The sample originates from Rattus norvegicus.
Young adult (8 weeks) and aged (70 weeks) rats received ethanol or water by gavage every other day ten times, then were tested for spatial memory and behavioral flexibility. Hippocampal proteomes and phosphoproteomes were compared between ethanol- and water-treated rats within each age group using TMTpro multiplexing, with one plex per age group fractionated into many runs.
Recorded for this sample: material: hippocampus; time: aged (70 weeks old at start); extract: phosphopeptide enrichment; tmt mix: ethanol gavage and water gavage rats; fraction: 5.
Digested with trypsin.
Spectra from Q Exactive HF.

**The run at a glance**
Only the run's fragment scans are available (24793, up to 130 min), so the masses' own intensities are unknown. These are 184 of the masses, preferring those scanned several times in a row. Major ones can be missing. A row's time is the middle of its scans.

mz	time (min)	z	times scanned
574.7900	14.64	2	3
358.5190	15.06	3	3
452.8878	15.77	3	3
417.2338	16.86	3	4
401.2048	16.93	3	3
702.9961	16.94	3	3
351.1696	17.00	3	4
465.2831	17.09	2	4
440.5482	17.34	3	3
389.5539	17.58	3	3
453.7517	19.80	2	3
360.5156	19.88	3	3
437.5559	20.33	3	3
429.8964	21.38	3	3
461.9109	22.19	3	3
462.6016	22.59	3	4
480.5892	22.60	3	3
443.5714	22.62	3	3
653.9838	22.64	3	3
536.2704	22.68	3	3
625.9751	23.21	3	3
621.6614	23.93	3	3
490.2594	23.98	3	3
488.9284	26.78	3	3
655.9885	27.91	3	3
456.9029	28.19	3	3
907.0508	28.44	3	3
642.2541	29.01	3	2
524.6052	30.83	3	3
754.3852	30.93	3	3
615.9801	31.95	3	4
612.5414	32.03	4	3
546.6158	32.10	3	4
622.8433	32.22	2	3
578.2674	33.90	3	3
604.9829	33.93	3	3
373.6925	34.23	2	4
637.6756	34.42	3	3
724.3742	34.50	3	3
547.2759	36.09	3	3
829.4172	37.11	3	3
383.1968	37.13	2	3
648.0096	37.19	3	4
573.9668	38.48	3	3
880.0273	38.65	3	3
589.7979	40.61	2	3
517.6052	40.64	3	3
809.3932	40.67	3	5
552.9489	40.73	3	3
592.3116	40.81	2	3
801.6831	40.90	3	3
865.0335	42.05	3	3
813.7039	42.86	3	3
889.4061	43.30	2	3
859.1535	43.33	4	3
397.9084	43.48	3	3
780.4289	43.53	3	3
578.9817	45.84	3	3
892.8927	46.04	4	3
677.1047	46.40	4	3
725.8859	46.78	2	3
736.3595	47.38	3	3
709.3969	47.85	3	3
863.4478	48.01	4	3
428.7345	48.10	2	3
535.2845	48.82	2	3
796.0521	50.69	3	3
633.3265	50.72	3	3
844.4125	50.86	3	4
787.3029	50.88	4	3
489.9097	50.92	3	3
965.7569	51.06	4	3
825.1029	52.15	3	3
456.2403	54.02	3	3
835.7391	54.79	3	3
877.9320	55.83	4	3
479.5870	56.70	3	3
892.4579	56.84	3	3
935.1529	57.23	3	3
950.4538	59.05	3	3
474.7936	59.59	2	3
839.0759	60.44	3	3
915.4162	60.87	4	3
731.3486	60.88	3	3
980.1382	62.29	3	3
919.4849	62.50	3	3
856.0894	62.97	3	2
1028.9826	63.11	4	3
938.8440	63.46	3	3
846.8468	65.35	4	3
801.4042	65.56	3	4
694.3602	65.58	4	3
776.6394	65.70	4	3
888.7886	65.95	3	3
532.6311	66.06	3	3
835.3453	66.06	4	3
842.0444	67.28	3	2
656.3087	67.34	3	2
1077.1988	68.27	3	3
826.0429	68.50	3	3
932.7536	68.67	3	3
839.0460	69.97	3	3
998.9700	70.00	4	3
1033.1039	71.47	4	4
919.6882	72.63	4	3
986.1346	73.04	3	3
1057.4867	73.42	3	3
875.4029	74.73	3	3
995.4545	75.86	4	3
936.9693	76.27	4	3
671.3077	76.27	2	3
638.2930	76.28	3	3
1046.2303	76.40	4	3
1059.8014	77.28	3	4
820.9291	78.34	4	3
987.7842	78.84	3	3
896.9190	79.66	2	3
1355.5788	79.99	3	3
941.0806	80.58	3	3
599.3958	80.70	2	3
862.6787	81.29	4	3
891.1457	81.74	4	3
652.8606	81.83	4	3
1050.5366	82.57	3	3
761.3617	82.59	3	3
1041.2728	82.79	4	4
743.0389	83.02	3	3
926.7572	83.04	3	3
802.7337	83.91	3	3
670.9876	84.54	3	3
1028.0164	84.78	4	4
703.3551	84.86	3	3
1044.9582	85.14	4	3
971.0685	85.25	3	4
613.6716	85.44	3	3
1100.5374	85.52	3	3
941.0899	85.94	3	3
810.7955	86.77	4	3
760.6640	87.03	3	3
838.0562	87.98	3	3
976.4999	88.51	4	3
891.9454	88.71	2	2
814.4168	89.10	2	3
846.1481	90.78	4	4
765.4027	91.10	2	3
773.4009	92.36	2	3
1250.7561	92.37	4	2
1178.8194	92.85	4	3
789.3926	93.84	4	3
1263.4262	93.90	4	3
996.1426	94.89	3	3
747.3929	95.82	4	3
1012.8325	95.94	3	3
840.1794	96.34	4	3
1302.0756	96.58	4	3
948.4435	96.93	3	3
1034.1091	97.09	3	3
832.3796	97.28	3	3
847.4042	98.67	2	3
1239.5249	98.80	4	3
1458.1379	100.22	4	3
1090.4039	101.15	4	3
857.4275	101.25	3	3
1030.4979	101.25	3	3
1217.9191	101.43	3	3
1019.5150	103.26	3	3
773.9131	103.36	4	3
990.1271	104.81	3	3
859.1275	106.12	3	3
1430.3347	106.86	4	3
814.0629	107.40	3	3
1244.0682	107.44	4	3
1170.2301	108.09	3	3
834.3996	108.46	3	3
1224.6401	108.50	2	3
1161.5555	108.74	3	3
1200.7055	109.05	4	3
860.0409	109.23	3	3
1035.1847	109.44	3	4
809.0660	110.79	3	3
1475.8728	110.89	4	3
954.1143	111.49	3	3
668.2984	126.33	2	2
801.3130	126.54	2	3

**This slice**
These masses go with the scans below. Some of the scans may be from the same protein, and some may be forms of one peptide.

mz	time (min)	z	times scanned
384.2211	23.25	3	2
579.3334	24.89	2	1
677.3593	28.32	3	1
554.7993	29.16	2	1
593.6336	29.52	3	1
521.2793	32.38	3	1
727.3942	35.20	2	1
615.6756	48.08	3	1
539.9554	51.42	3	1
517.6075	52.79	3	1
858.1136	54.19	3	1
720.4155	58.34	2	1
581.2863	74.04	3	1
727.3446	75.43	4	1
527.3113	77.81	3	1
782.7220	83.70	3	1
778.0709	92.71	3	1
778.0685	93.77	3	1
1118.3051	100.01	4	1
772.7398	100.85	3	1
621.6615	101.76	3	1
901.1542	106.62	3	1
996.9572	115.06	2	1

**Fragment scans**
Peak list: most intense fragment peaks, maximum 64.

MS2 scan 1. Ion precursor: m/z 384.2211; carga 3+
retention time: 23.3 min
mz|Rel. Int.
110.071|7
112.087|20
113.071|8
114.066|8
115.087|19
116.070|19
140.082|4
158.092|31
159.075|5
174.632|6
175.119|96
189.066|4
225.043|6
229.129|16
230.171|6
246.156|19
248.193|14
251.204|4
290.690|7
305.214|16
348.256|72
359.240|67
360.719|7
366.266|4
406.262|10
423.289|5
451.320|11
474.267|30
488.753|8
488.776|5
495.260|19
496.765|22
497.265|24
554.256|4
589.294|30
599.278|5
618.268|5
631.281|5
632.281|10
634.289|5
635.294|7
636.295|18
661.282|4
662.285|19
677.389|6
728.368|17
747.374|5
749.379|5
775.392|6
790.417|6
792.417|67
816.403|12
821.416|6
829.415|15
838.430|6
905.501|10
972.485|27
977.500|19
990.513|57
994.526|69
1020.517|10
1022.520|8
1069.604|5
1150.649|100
Ranked matches: {"(tmtpro)-TRDDLAR": "99%"}
From: Glutathione S-transferase alpha-3 (Gsta3, P04904) (or a close relative)
Peak identities:
mz,ion
112.087,immonium R-NH3
158.092,y1-NH3
175.119,y1
229.129,y2-NH3
246.156,y2
305.214,intact tag
359.240,y3
406.262,b1
474.267,y4
488.776,b6^2+
589.294,y5
677.389,b3
728.368,y6-NH3
775.392,b4-NH3
792.417,b4
905.501,b5
1150.649,precursor

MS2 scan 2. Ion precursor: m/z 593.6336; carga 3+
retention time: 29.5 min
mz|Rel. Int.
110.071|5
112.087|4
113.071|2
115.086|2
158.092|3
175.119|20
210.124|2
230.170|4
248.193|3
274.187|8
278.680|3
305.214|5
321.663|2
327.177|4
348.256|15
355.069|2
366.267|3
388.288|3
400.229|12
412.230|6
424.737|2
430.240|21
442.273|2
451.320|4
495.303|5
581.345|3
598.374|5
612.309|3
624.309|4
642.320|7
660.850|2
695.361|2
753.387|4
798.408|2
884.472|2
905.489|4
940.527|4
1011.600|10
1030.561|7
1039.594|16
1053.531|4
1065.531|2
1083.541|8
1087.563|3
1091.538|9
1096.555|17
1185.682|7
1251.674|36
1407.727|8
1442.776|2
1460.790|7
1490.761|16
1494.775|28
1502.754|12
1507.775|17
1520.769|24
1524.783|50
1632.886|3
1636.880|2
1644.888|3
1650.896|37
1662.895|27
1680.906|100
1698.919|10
Ranked matches: {"(tmtpro)-HRPSTGVPDS(ph)SVR": "80%", "(tmtpro)-HRPSTGVPDSS(ph)VR": "15%"}
The fragments leave the site open.
From: 1-phosphatidylinositol 4,5-bisphosphate phosphodiesterase (Plcb3, Q45QJ4)
Peak identities (first sequence):
mz,ion
110.071,immonium H
112.087,immonium R-NH3
158.092,y1-NH3
175.119,y1
274.187,y2
305.214,intact tag
321.663,y6-H3PO4^2+
430.240,y4-H3PO4
442.273,b1
581.345,b2-NH3
598.374,b2
642.320,y6-H3PO4
660.850,b10-H3PO4^2+
798.408,y8-H3PO4
940.527,b6
1011.600,a7
1039.594,b7
1083.541,y11-H3PO4
1251.674,b9
1407.727,b11-H3PO4

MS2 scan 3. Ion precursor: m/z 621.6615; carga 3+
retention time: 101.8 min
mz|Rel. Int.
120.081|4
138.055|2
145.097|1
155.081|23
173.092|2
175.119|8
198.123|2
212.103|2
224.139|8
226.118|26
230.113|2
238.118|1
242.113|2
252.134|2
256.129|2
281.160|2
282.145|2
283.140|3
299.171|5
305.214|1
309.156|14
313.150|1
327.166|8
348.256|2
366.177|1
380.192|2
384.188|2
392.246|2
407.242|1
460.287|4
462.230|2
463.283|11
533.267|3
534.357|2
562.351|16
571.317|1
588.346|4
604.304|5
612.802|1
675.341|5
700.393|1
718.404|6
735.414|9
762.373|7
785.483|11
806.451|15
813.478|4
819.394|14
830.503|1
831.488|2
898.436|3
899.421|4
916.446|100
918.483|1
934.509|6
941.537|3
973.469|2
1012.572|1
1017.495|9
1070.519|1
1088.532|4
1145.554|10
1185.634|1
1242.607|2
Ranked matches: {"(tmtpro)-SAVSS(ph)LQAFQTLAR": "60%", "(tmtpro)-SAVS(ph)SLQAFQTLAR": "35%"}
The fragments leave the site open.
From: Nuclear protein MDM1 (Mdm1, Q5PQN4)
Peak identities (first sequence):
mz,ion
120.081,immonium F
175.119,y1
305.214,intact tag
392.246,b1
460.287,y4
463.283,b2
534.357,a3
562.351,b3
571.317,y5-NH3
588.346,y5
718.404,b5-H3PO4
735.414,y6
806.451,y7
831.488,b6-H3PO4
934.509,y8

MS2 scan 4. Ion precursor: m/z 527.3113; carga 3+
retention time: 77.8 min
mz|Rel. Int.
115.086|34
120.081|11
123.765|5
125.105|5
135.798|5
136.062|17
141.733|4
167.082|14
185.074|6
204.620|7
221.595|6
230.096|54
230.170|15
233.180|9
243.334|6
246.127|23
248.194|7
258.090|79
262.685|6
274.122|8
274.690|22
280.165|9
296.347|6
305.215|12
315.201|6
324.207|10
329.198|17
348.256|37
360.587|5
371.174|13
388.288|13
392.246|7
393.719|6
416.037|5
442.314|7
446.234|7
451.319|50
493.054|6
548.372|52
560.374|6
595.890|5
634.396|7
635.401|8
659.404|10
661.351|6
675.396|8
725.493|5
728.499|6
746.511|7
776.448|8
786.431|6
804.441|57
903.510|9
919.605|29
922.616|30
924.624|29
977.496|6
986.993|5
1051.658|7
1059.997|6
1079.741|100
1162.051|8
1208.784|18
Ranked matches: {"(tmtpro)-SLS(-h2o)TEVEPK(tmtpro)": "45%", "(tmtpro)-SLST(-h2o)EVEPK(tmtpro)": "30%", "(tmtpro)-SLSTE(-h2o)VEPK(tmtpro)": "15%"}
The fragments leave the site open.
From: Testis expressed 2 (Tex2, G3V9L1)
Peak identities (first sequence):
mz,ion
274.690,y2^2+
305.215,intact tag
392.246,b1
451.319,y1
548.372,y2
659.404,y3-H2O
675.396,b4
776.448,a5
786.431,b5-H2O
804.441,b5
903.510,b6

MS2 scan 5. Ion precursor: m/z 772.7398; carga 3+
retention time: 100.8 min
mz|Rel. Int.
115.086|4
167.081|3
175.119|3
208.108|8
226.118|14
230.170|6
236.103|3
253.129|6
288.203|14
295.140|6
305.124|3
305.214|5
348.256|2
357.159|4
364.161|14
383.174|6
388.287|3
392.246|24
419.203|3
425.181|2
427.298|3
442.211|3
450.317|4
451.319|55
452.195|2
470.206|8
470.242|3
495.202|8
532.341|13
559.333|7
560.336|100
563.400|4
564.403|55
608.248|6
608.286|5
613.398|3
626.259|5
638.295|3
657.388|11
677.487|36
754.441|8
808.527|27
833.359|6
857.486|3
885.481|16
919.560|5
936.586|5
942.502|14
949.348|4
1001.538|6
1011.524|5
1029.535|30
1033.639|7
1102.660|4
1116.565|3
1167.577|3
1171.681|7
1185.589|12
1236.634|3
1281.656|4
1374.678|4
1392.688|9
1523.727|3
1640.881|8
Ranked matches: {"(tmtpro)-SPAPPMGSSS(ph)PQMLIK(tmtpro)": "98%"}
From: MICAL-like protein 1 (Micall1, D3ZQL6)
Peak identities:
mz,ion
226.118,internal PQ
305.214,intact tag
357.159,internal PQM
383.174,internal PPMG
392.246,b1
451.319,y1
470.206,internal PPMGS
470.242,internal PQML
532.341,a3
560.336,b3
564.403,y2
657.388,b4
677.487,y3
754.441,b5
808.527,y4
857.486,a6
885.481,b6
919.560,y5-NH3
936.586,y5
942.502,b7
1001.538,a8
1011.524,b8-H2O
1029.535,b8
1033.639,y6
1102.660,y7-H3PO4
1116.565,b9
1185.589,b10-H3PO4

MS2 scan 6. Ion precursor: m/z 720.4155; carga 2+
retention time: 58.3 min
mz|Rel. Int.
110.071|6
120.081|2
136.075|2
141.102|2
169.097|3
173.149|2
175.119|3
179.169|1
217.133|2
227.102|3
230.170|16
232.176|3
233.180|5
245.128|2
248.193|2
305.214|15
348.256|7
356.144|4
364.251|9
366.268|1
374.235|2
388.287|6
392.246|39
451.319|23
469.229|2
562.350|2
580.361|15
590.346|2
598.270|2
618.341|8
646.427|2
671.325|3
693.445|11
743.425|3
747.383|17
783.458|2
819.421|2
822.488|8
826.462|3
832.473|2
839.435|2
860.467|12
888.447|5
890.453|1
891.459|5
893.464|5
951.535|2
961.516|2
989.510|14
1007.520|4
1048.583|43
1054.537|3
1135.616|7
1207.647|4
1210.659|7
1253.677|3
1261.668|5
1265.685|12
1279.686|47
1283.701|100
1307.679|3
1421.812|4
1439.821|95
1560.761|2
Ranked matches: {"(tmtpro)-SPEELEK(tmtpro)": "70%", "(tmtpro)-SPEEIEK(tmtpro)": "25%"}
I/L variants: identical fragment masses.
From: Glucose-6-phosphate isomerase (Gpi, Q6P6V0) (or a close relative)
Peak identities (first sequence):
mz,ion
305.214,intact tag
356.144,internal PEE
364.251,a1
392.246,b1
451.319,y1
469.229,internal PEEL
562.350,y2-H2O
580.361,y2
590.346,a3
598.270,internal PEELE
618.341,b3
693.445,y3
747.383,b4
822.488,y4
832.473,a5
860.467,b5
951.535,y5
961.516,a6
989.510,b6
1048.583,y6
1439.821,precursor

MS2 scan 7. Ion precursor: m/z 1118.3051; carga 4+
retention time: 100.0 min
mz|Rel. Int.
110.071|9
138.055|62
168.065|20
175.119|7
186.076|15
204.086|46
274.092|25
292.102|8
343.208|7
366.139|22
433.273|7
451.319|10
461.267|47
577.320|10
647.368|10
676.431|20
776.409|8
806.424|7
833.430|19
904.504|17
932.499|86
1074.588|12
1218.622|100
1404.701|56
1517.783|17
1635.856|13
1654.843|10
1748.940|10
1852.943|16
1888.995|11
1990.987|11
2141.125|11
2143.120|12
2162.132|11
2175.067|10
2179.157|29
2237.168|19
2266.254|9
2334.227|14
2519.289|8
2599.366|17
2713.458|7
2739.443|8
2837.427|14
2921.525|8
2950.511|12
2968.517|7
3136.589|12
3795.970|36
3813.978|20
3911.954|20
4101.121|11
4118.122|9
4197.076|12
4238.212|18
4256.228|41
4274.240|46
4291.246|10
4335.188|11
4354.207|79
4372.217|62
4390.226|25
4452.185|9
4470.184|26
Ranked matches: {"(tmtpro)-SS(ph)PPRPQPPPPLLGTVSS(ph)PSSSPTHLWPSEVSAAPHPAR": "25%", "(tmtpro)-SS(ph)PPRPQPPPPLLGTVSSPSSS(ph)PTHLWPSEVSAAPHPAR": "20%", "(tmtpro)-SS(ph)PPRPQPPPPLLGT(ph)VSSPSSSPTHLWPSEVSAAPHPAR": "10%", "(tmtpro)-SS(ph)PPRPQPPPPLLGTVS(ph)SPSSSPTHLWPSEVSAAPHPAR": "5%"}
The fragments leave the site open.
From: Family with sequence similarity 117, member B (Fam117b, F1M8D5), if the peptide is right
Peak identities (first sequence):
mz,ion
110.071,immonium H
175.119,y1
343.208,y3
461.267,b2-H3PO4
577.320,y5
806.424,y8
1218.622,y12
1404.701,y13
1517.783,y14
1635.856,b12
1654.843,y15
1748.940,b13
1852.943,y17
1888.995,b15-H2O
1990.987,y38-H3PO4^2+
2162.132,b18-H3PO4
2968.517,b26-H3PO4
3813.978,y37-H3PO4
3911.954,y37
4470.184,precursor

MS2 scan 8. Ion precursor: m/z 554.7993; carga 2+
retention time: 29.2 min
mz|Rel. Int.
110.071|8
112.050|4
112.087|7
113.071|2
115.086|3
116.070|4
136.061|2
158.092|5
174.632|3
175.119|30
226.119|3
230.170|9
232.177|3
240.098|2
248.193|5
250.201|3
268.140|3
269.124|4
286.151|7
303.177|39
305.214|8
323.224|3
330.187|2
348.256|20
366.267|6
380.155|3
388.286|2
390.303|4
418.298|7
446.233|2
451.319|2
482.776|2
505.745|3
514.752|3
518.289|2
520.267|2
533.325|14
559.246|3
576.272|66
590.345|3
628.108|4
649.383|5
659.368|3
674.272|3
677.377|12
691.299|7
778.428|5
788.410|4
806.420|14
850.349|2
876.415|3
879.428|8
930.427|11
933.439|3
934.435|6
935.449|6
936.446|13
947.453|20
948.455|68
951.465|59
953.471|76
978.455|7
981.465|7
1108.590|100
Ranked matches: {"(tmtpro)-IDGSEQR": "99%"}
From: Ig kappa chain C region, A allele (P01836)
Peak identities:
mz,ion
112.087,immonium R-NH3
158.092,y1-NH3
175.119,y1
286.151,y2-NH3
303.177,y2
305.214,intact tag
390.303,a1
418.298,b1
533.325,b2
559.246,y5-NH3
576.272,y5
590.345,b3
649.383,a4
659.368,b4-H2O
674.272,y6-NH3
677.377,b4
691.299,y6
778.428,a5
788.410,b5-H2O
806.420,b5
1108.590,precursor

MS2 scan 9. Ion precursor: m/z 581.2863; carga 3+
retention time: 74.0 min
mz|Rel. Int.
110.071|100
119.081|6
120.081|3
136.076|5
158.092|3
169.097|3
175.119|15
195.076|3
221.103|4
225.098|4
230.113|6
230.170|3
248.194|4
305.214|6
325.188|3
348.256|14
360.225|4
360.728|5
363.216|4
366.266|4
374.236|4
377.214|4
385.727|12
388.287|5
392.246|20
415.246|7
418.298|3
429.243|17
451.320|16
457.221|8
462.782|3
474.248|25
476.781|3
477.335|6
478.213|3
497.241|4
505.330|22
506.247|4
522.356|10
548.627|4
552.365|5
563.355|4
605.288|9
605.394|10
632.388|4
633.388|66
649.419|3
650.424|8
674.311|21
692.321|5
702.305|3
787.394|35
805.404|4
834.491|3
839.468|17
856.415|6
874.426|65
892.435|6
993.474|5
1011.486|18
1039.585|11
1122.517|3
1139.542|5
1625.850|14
Ranked matches: {"(tmtpro)-SIQHS(ph)ISMPAMR": "55%", "(tmtpro)-SIQHSIS(ph)MPAMR": "40%"}
The fragments leave the site open.
From: Tumor protein D52 (Tpd52, A0ABK0LBP7)
Peak identities (first sequence):
mz,ion
110.071,immonium H
158.092,y1-NH3
169.097,internal PA
175.119,y1
305.214,intact tag
377.214,b4-NH3^2+
385.727,b4^2+
392.246,b1
457.221,y4-NH3
474.248,y4
476.781,b6-H3PO4^2+
477.335,a2
505.330,b2
506.247,y9-H3PO4^2+
548.627,precursor-H3PO4^3+
605.288,y5
605.394,a3
633.388,b3
674.311,y6-H2O
692.321,y6
787.394,y7-H2O
805.404,y7
839.468,b5-H3PO4
874.426,y8-H3PO4
1011.486,y9-H3PO4
1039.585,b7-H3PO4
1139.542,y10-H3PO4

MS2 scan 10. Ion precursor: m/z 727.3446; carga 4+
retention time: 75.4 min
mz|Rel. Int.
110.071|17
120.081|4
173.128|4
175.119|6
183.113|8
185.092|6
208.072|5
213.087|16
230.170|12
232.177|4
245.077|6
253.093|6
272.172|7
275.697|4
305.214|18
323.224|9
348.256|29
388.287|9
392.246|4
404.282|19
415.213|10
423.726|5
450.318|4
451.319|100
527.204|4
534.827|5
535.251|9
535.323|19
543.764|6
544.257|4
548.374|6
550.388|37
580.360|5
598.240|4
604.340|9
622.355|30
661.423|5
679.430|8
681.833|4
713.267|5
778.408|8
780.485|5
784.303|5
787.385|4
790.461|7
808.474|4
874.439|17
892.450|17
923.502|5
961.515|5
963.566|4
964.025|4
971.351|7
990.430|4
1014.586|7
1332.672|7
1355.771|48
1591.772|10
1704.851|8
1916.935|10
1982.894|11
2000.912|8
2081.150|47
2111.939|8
Ranked matches: {"(tmtpro)-VMSSS(ph)NPDLAGTHC(cam)AADEEVK(tmtpro)": "50%", "(tmtpro)-VMSS(ph)SNPDLAGTHC(cam)AADEEVK(tmtpro)": "45%"}
The fragments leave the site open.
From: Dedicator of cytokinesis 8 (Dock8, A0A8I6A829)
Peak identities (first sequence):
mz,ion
110.071,immonium H
185.092,internal PD-CO
213.087,internal PD
245.077,internal DE
275.697,y2^2+
305.214,intact tag
404.282,b1
451.319,y1
535.323,b2
550.388,y2
604.340,b3-H2O
622.355,b3
661.423,y3-H2O
679.430,y3
681.833,y9^2+
778.408,b5-H3PO4
787.385,y12-H2O^2+
790.461,y4-H2O
808.474,y4
892.450,b6-H3PO4
923.502,y5
990.430,b6
1591.772,y12
1704.851,y13
1916.935,y15
2000.912,b17-H3PO4

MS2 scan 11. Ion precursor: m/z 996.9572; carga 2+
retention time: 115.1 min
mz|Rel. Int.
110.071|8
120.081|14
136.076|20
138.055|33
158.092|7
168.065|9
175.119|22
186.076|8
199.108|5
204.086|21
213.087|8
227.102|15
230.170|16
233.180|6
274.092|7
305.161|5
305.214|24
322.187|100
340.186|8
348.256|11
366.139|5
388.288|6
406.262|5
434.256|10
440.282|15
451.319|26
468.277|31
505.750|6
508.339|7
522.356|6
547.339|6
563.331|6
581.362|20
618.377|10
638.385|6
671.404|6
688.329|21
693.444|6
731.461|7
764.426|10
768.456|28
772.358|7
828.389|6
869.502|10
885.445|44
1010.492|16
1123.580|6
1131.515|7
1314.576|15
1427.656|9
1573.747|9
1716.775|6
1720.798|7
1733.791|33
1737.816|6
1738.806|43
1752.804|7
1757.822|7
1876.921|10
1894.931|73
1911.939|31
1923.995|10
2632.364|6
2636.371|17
Ranked matches: {"(tmtpro)-YLGGS(ph)MDLSTFDFR": "99%"}
From: Methyl-CpG binding domain protein 3 (Mbd3, F7EY92)
Peak identities:
mz,ion
120.081,immonium F
136.076,immonium Y
158.092,y1-NH3
175.119,y1
305.161,y2-NH3
305.214,intact tag
322.187,y2
440.282,a1
468.277,b1
581.362,b2
638.385,b3
764.426,b5-H3PO4
772.358,y6
885.445,y7
1010.492,b7-H3PO4
1123.580,b8-H3PO4
1131.515,y9
1314.576,y12-H3PO4
1427.656,y13-H3PO4
1573.747,b12-H3PO4

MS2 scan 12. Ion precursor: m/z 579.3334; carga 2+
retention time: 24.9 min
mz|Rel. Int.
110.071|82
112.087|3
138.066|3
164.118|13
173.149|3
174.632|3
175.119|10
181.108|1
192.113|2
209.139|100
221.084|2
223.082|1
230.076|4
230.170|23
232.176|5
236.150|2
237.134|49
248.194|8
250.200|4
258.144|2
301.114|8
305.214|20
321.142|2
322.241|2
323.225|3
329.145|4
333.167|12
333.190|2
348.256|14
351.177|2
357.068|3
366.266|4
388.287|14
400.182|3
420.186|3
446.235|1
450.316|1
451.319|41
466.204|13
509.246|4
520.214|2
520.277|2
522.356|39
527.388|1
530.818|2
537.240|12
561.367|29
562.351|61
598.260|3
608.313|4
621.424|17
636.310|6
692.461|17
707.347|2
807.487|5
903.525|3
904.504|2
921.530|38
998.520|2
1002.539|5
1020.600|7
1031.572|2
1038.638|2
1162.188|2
Ranked matches: {"HVNDAVAK(tmtpro)": "99%"}
From: Succinate-semialdehyde dehydrogenase, mitochondrial (Aldh5a1, P51650)
Peak identities:
mz,ion
110.071,immonium H
209.139,a2
230.076,internal ND
237.134,b2
301.114,internal NDA
305.214,intact tag
329.145,internal VND
333.167,b3-H2O
351.177,b3
400.182,internal VNDA
451.319,y1
466.204,b4
509.246,a5
520.214,b5-NH3
522.356,y2
537.240,b5
608.313,a6
621.424,y3
636.310,b6
692.461,y4
707.347,b7
807.487,y5
903.525,y6-H2O
904.504,y6-NH3
921.530,y6
1020.600,y7

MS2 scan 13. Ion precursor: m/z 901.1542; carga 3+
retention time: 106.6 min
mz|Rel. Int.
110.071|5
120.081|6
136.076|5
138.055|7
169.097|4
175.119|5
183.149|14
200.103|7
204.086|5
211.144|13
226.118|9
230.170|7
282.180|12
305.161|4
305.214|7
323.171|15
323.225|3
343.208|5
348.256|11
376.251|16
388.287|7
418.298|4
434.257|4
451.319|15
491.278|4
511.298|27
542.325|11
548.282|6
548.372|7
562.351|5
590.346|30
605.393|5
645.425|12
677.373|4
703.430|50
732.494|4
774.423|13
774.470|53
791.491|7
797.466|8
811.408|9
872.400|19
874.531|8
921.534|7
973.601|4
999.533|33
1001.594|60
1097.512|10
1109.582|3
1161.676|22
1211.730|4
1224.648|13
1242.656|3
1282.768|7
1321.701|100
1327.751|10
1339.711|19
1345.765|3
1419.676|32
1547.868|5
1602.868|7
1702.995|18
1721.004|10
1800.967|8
Ranked matches: {"(tmtpro)-EGVLAQVPLAPPQPGAPPS(ph)PAPAR": "99%"}
From: Protein PRRC2A (Prrc2a, Q6MG48)
Peak identities:
mz,ion
169.097,internal AP
175.119,y1
183.149,internal PL-CO
200.103,internal AQ
211.144,internal PL
226.118,internal PQ
282.180,internal PLA
305.214,intact tag
323.171,internal PPQ
343.208,y3
434.257,b1
491.278,b2
511.298,y5
548.282,internal PPQPGA
562.351,a3
590.346,b3
677.373,y7-H3PO4
703.430,b4
774.423,y8-H3PO4
774.470,b5
872.400,y8
973.601,a7
999.533,y11-H3PO4
1001.594,b7
1097.512,y11
1211.730,b9
1224.648,y13-H3PO4
1282.768,b10
1321.701,y14-H3PO4
1419.676,y14
1602.868,y17-H3PO4

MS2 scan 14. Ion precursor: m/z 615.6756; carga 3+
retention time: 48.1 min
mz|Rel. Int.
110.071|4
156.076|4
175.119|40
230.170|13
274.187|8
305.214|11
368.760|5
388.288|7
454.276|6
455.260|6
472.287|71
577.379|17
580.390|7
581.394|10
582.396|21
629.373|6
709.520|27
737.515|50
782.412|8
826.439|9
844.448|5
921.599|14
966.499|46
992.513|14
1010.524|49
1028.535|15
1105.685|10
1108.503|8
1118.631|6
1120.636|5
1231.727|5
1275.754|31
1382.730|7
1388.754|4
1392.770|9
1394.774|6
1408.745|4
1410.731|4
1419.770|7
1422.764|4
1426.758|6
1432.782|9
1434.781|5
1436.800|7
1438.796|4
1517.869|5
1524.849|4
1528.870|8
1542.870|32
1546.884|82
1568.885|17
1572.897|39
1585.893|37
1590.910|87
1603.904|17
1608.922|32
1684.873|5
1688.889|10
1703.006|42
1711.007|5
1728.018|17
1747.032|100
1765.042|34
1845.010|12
Ranked matches: {"(tmtpro)-K(tmtpro)PSPSTS(ph)PTVR": "80%", "(tmtpro)-K(tmtpro)PSPST(ph)SPTVR": "15%"}
The fragments leave the site open.
From: MICAL-like protein 1 (Micall1, D3ZQL6)
Peak identities (first sequence):
mz,ion
175.119,y1
274.187,y2
305.214,intact tag
454.276,y4-H2O
455.260,y4-NH3
472.287,y4
709.520,a1
737.515,b1
826.439,y8-H3PO4
921.599,b3
1010.524,y10-H3PO4
1105.685,b5
1108.503,y10
1275.754,b7-H3PO4
1845.010,precursor

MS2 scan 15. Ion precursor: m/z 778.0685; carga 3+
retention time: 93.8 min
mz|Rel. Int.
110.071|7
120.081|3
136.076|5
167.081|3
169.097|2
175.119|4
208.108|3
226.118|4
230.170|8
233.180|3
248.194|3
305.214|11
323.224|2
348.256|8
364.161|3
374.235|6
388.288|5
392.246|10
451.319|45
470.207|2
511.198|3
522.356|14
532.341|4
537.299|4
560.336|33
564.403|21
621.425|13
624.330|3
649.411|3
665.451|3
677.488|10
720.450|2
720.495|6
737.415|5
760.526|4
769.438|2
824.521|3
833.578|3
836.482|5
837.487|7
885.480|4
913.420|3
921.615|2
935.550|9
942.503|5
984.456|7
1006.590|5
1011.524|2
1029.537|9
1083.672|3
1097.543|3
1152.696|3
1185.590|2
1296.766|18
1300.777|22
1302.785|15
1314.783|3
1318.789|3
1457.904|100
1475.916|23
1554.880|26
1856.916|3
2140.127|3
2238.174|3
Against scan 5, the neutral mass is about 15.99 Da heavier. The peaks in common include that scan's b1, b3, b6, b7, b8, y1, y2 and y3. Moved by the same mass: scan 5's y4 to 824.521.
Ranked matches: {"(tmtpro)-SPAPPMGSSS(ph)PQM(ox)LIK(tmtpro)": "75%", "(tmtpro)-SPAPPMGSS(ph)SPQM(ox)LIK(tmtpro)": "20%"}
The fragments leave the site open.
From: MICAL-like protein 1 (Micall1, D3ZQL6)
Peak identities (first sequence):
mz,ion
305.214,intact tag
392.246,b1
451.319,y1
470.207,internal PPMGS
532.341,a3
560.336,b3
564.403,y2
677.488,y3
760.526,y4-CH4SO
824.521,y4
885.480,b6
935.550,y5-NH3
942.503,b7
1011.524,b8-H2O
1029.537,b8
1185.590,b10-H3PO4

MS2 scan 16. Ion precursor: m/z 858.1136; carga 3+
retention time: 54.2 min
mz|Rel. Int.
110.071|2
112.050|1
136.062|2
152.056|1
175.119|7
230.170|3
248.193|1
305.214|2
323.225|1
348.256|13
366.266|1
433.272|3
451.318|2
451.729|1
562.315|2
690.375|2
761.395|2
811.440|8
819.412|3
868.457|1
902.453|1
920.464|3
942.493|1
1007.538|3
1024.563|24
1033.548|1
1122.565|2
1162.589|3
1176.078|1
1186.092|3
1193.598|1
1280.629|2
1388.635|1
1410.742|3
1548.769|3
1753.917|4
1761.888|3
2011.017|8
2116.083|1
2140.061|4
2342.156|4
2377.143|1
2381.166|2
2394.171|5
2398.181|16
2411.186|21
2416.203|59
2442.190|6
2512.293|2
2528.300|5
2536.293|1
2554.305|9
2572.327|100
Ranked matches: {"(tmtpro)-QEGAETLELSADGRPVTTHTR": "99%"}
From: Vesicular glutamate transporter 1 (Slc17a7, Q62634)
Peak identities:
mz,ion
110.071,immonium H
175.119,y1
305.214,intact tag
433.272,b1
562.315,b2
690.375,b4
761.395,y14-H2O^2+
811.440,y7
819.412,b5
868.457,y16-H2O^2+
902.453,b6-H2O
920.464,b6
1007.538,y9-NH3
1024.563,y9
1033.548,b7
1122.565,y10-NH3
1162.589,b8
1193.598,y11-NH3
1280.629,y12-NH3
1410.742,y13
1548.769,b12
1753.917,y16
1761.888,b14
2011.017,y19
2140.061,y20
2381.166,b20-NH3
2572.327,precursor

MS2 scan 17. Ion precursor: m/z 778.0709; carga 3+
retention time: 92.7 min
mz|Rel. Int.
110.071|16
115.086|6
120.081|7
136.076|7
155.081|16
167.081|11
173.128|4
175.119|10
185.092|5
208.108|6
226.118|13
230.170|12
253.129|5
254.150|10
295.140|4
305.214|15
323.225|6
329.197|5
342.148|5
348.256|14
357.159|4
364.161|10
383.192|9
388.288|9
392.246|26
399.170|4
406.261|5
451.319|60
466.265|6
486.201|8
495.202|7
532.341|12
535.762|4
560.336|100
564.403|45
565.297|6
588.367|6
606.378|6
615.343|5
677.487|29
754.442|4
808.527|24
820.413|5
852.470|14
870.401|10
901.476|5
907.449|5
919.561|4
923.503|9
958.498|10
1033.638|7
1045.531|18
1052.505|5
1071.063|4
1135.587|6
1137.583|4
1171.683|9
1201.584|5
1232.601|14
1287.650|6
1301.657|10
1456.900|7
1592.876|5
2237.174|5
Compared with scan 5, the neutral mass is about 15.99 Da heavier. The peaks in common include that scan's b1, b3, b5, y1, y2, y3, y4 and y6. Shifted by that mass: scan 5's b6 to 901.476, b7 to 958.498, b8 to 1045.531.
Ranked matches: {"(tmtpro)-SPAPPM(ox)GSSS(ph)PQMLIK(tmtpro)": "75%", "(tmtpro)-SPAPPM(ox)GSS(ph)SPQMLIK(tmtpro)": "20%"}
The fragments leave the site open.
From: MICAL-like protein 1 (Micall1, D3ZQL6)
Peak identities (first sequence):
mz,ion
226.118,internal PQ
305.214,intact tag
342.148,internal PPM(ox)
357.159,internal PQM
392.246,b1
399.170,internal PPM(ox)G
451.319,y1
486.201,internal PPM(ox)GS
532.341,a3
560.336,b3
564.403,y2
677.487,y3
754.442,b5
808.527,y4
901.476,b6
919.561,y5-NH3
958.498,b7
1033.638,y6
1045.531,b8
1201.584,b10-H3PO4

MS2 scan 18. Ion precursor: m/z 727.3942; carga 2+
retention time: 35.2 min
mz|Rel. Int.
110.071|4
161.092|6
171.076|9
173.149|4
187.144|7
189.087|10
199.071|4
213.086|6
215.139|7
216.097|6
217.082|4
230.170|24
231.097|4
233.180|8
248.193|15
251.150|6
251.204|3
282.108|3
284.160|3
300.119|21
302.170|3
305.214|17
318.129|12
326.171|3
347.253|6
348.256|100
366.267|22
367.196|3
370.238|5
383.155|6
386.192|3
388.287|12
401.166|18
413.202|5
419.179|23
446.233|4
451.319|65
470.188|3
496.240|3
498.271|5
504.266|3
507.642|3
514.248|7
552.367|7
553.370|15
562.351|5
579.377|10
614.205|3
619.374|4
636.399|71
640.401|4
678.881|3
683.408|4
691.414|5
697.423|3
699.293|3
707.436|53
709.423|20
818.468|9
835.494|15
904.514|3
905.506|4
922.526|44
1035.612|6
Ranked matches: {"TSETLSQAGQK(tmtpro)": "99%"}
From: Tumor protein D52 (Tpd52, A0ABK0LBP7)
Peak identities:
mz,ion
161.092,a2
171.076,b2-H2O
187.144,internal TL-CO
189.087,b2
199.071,internal SE-H2O
213.086,internal ET-H2O
215.139,internal TL
216.097,internal SQ
217.082,internal SE
231.097,internal ET
284.160,internal TLS-H2O
300.119,b3-H2O
302.170,internal TLS
305.214,intact tag
318.129,b3
401.166,b4-H2O
419.179,b4
451.319,y1
514.248,b5-H2O
562.351,y2-NH3
579.377,y2
619.374,y3-NH3
636.399,y3
707.436,y4
818.468,y5-NH3
835.494,y5
904.514,y6-H2O
905.506,y6-NH3
922.526,y6
1035.612,y7

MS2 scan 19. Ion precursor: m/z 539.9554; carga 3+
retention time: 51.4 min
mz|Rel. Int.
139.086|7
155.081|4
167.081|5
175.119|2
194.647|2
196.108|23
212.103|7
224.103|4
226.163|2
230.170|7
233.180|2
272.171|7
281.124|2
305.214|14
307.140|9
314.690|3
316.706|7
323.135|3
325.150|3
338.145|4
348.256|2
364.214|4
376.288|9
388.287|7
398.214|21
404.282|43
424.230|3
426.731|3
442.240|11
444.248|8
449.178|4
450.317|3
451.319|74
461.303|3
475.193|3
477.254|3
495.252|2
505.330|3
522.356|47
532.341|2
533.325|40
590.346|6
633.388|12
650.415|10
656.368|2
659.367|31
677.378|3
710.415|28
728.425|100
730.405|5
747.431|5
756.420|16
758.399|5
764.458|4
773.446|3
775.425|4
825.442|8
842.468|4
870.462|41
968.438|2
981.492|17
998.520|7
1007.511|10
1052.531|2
Ranked matches: {"(tmtpro)-VEGS(ph)PNQAK(tmtpro)": "99%"}
From: Ribosome-binding protein 1 (Rrbp1, F1M853)
Peak identities:
mz,ion
212.103,internal PN
226.163,y1^2+
305.214,intact tag
376.288,a1
404.282,b1
451.319,y1
505.330,a2
522.356,y2
533.325,b2
590.346,b3
633.388,y3-NH3
650.415,y3
659.367,b4-H3PO4
747.431,y4-NH3
756.420,b5-H3PO4
764.458,y4
870.462,b6-H3PO4
968.438,b6
998.520,b7-H3PO4

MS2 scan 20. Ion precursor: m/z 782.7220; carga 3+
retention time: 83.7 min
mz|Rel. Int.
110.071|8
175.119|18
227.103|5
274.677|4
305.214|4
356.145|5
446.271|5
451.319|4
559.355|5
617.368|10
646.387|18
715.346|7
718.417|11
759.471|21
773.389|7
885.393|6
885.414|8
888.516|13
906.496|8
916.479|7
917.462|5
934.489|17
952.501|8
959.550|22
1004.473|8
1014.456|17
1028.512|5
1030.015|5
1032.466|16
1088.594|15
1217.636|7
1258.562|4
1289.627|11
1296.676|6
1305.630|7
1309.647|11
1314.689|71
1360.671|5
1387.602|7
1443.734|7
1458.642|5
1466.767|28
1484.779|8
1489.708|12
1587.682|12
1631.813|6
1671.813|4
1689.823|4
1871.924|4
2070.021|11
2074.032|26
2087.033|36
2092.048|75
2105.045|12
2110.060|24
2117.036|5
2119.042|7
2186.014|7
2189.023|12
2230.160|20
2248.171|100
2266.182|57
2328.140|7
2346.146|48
Ranked matches: {"(tmtpro)-SRS(ph)TSEPEEAELSLSLAR": "95%"}
From: LysM and putative peptidoglycan-binding domain-containing protein 2 (Lysmd2, A0A8J8XSR6)
Peak identities:
mz,ion
175.119,y1
227.103,internal EP
274.677,b2^2+
305.214,intact tag
356.145,internal EPE
446.271,y4
559.355,y5
617.368,b3-H3PO4
646.387,y6
715.346,b3
718.417,b4-H3PO4
759.471,y7
885.393,b13-H2O^2+
885.414,b5-H2O
888.516,y8
934.489,b6-H3PO4
959.550,y9
1004.473,a6
1014.456,b6-H2O
1032.466,b6
1088.594,y10
1217.636,y11
1258.562,b8
1289.627,b9-H3PO4
1296.676,y12-H2O
1314.689,y12
1360.671,b10-H3PO4
1387.602,b9
1443.734,y13
1458.642,b10
1489.708,b11-H3PO4
1587.682,b11
1631.813,y15
1689.823,b13-H3PO4
2346.146,precursor

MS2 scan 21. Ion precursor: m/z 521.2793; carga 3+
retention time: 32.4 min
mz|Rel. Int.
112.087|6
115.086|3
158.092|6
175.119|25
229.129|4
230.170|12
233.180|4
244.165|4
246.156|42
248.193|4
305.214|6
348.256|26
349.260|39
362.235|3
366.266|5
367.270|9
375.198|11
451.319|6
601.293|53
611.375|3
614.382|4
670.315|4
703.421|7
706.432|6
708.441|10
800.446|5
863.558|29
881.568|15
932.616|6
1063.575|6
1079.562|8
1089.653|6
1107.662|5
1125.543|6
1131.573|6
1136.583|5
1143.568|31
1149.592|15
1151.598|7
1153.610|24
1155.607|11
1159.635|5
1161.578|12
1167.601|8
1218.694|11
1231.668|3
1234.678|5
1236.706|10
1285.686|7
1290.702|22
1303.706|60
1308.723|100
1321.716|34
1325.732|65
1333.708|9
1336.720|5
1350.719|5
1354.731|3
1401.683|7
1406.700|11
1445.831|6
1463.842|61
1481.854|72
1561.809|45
Ranked matches: {"(tmtpro)-GK(tmtpro)S(ph)PEEAR": "99%"}
From: Glucose-6-phosphate isomerase (Gpi, Q6P6V0)
Peak identities:
mz,ion
112.087,immonium R-NH3
158.092,y1-NH3
175.119,y1
229.129,y2-NH3
246.156,y2
305.214,intact tag
362.235,b1
375.198,y3
601.293,y5
670.315,y6-H3PO4
863.558,b3-H3PO4
1089.653,b5-H3PO4
1218.694,b6-H3PO4

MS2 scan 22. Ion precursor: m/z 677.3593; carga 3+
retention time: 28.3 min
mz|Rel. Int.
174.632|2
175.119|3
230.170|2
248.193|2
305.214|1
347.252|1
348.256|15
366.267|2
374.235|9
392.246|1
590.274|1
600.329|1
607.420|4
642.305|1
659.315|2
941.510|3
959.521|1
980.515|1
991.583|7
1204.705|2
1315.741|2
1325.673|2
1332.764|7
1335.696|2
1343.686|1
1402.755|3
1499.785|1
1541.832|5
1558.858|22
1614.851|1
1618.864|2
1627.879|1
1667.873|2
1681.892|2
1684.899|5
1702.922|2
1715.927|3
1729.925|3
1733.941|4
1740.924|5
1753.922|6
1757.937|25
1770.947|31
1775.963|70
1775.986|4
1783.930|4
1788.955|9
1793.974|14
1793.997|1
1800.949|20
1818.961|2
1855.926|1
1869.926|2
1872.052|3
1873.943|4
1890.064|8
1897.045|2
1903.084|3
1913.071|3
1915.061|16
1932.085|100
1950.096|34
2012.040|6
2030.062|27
Ranked matches: {"(tmtpro)-S(ph)PEQGRPSAEK(tmtpro)R": "90%"}
From: Family with sequence similarity 117, member B (Fam117b, F1M8D5)
Peak identities:
mz,ion
175.119,y1
305.214,intact tag
600.329,b3-H3PO4
607.420,y2
941.510,b6-H3PO4
991.583,y6
1204.705,y8
1315.741,y9-NH3
1325.673,b10-H3PO4
1332.764,y9
1541.832,y11-NH3
1558.858,y11
2030.062,precursor

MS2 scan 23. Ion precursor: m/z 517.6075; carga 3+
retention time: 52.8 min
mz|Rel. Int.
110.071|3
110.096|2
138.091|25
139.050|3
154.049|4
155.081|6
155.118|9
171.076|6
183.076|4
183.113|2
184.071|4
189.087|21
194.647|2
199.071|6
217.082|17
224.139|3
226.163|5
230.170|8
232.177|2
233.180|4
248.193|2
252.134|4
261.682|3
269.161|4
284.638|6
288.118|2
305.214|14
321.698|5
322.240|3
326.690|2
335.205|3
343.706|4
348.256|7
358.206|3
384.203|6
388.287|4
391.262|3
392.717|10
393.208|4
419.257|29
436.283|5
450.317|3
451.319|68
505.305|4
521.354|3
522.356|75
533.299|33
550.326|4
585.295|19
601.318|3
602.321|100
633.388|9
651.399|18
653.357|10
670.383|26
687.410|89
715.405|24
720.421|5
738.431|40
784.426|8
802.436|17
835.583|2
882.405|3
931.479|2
Ranked matches: {"(tmtpro)-NNS(ph)ISEAK(tmtpro)": "99%"}
From: 1-phosphatidylinositol 4,5-bisphosphate phosphodiesterase (Plcb3, Q45QJ4)
Peak identities:
mz,ion
189.087,internal SE-CO
199.071,internal SE-H2O
217.082,internal SE
226.163,y1^2+
261.682,y2^2+
288.118,internal SEA
305.214,intact tag
391.262,a1
419.257,b1
451.319,y1
505.305,a2
522.356,y2
533.299,b2
602.321,b3-H3PO4
633.388,y3-H2O
651.399,y3
715.405,b4-H3PO4
720.421,y4-H2O
738.431,y4
802.436,b5-H3PO4
882.405,b5-H2O
931.479,b6-H3PO4

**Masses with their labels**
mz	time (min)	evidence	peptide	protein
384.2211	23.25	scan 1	(tmtpro)-TRDDLAR	Gsta3 (or a close relative)
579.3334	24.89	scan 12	HVNDAVAK(tmtpro)	Aldh5a1
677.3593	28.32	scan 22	(tmtpro)-S(ph)PEQGRPSAEK(tmtpro)R	Fam117b
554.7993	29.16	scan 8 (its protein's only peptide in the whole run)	(tmtpro)-IDGSEQR	Ig kappa chain C region, A allele (P01836) (rests on one peptide)
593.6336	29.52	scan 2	(tmtpro)-HRPSTGVPDS(ph)SVR (site uncertain)	Plcb3
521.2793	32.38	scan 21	(tmtpro)-GK(tmtpro)S(ph)PEEAR	Gpi
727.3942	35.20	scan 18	TSETLSQAGQK(tmtpro)	Tpd52
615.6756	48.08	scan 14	(tmtpro)-K(tmtpro)PSPSTS(ph)PTVR (site uncertain)	Micall1
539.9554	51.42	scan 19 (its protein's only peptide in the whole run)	(tmtpro)-VEGS(ph)PNQAK(tmtpro)	Rrbp1 (rests on one peptide)
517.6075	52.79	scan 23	(tmtpro)-NNS(ph)ISEAK(tmtpro)	Plcb3
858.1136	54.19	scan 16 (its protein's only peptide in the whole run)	(tmtpro)-QEGAETLELSADGRPVTTHTR	Slc17a7 (rests on one peptide)
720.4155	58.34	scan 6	(tmtpro)-SPEELEK(tmtpro) (I or L uncertain)	Gpi (or a close relative)
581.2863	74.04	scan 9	(tmtpro)-SIQHS(ph)ISMPAMR (site uncertain)	Tpd52
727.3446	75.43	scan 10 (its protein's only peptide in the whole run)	(tmtpro)-VMSSS(ph)NPDLAGTHC(cam)AADEEVK(tmtpro) (site uncertain)	Dock8 (rests on one peptide)
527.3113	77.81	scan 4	(tmtpro)-SLS(-h2o)TEVEPK(tmtpro) (site uncertain)	Tex2
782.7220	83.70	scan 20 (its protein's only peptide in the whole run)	(tmtpro)-SRS(ph)TSEPEEAELSLSLAR	Lysmd2 (rests on one peptide)
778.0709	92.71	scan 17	(tmtpro)-SPAPPM(ox)GSSS(ph)PQMLIK(tmtpro) (site uncertain)	Micall1
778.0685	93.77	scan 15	(tmtpro)-SPAPPMGSSS(ph)PQM(ox)LIK(tmtpro) (site uncertain)	Micall1
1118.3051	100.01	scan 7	(tmtpro)-SS(ph)PPRPQPPPPLLGTVSS(ph)PSSSPTHLWPSEVSAAPHPAR (only a guess)	Fam117b, if the peptide is right
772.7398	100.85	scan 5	(tmtpro)-SPAPPMGSSS(ph)PQMLIK(tmtpro)	Micall1
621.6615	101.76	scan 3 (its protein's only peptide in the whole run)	(tmtpro)-SAVSS(ph)LQAFQTLAR (site uncertain)	Mdm1 (rests on one peptide)
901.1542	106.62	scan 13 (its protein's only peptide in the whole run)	(tmtpro)-EGVLAQVPLAPPQPGAPPS(ph)PAPAR	Prrc2a (rests on one peptide)
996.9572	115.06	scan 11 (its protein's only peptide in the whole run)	(tmtpro)-YLGGS(ph)MDLSTFDFR	Mbd3 (rests on one peptide)

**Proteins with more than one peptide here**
- Scans 2 and 23: 2 peptides of 1-phosphatidylinositol 4,5-bisphosphate phosphodiesterase (Plcb3, Q45QJ4). These scans cover residues 476-488 and 1110-1117 of its 1241 residues.
- Scans 5, 14, 15 and 17: 2 peptides of MICAL-like protein 1 (Micall1, D3ZQL6). These scans cover residues 604-619 and 630-640 of its 855 residues.
- Scans 6 and 21: 2 peptides of Glucose-6-phosphate isomerase (Gpi, Q6P6V0). These scans cover residues 439-446 and 455-461 of its 558 residues. 1 of the peptides could also come from a close relative.
- Scans 9 and 18: 2 peptides of Tumor protein D52 (Tpd52, A0ABK0LBP7). These scans cover residues 237-247 and 279-290 of its 346 residues.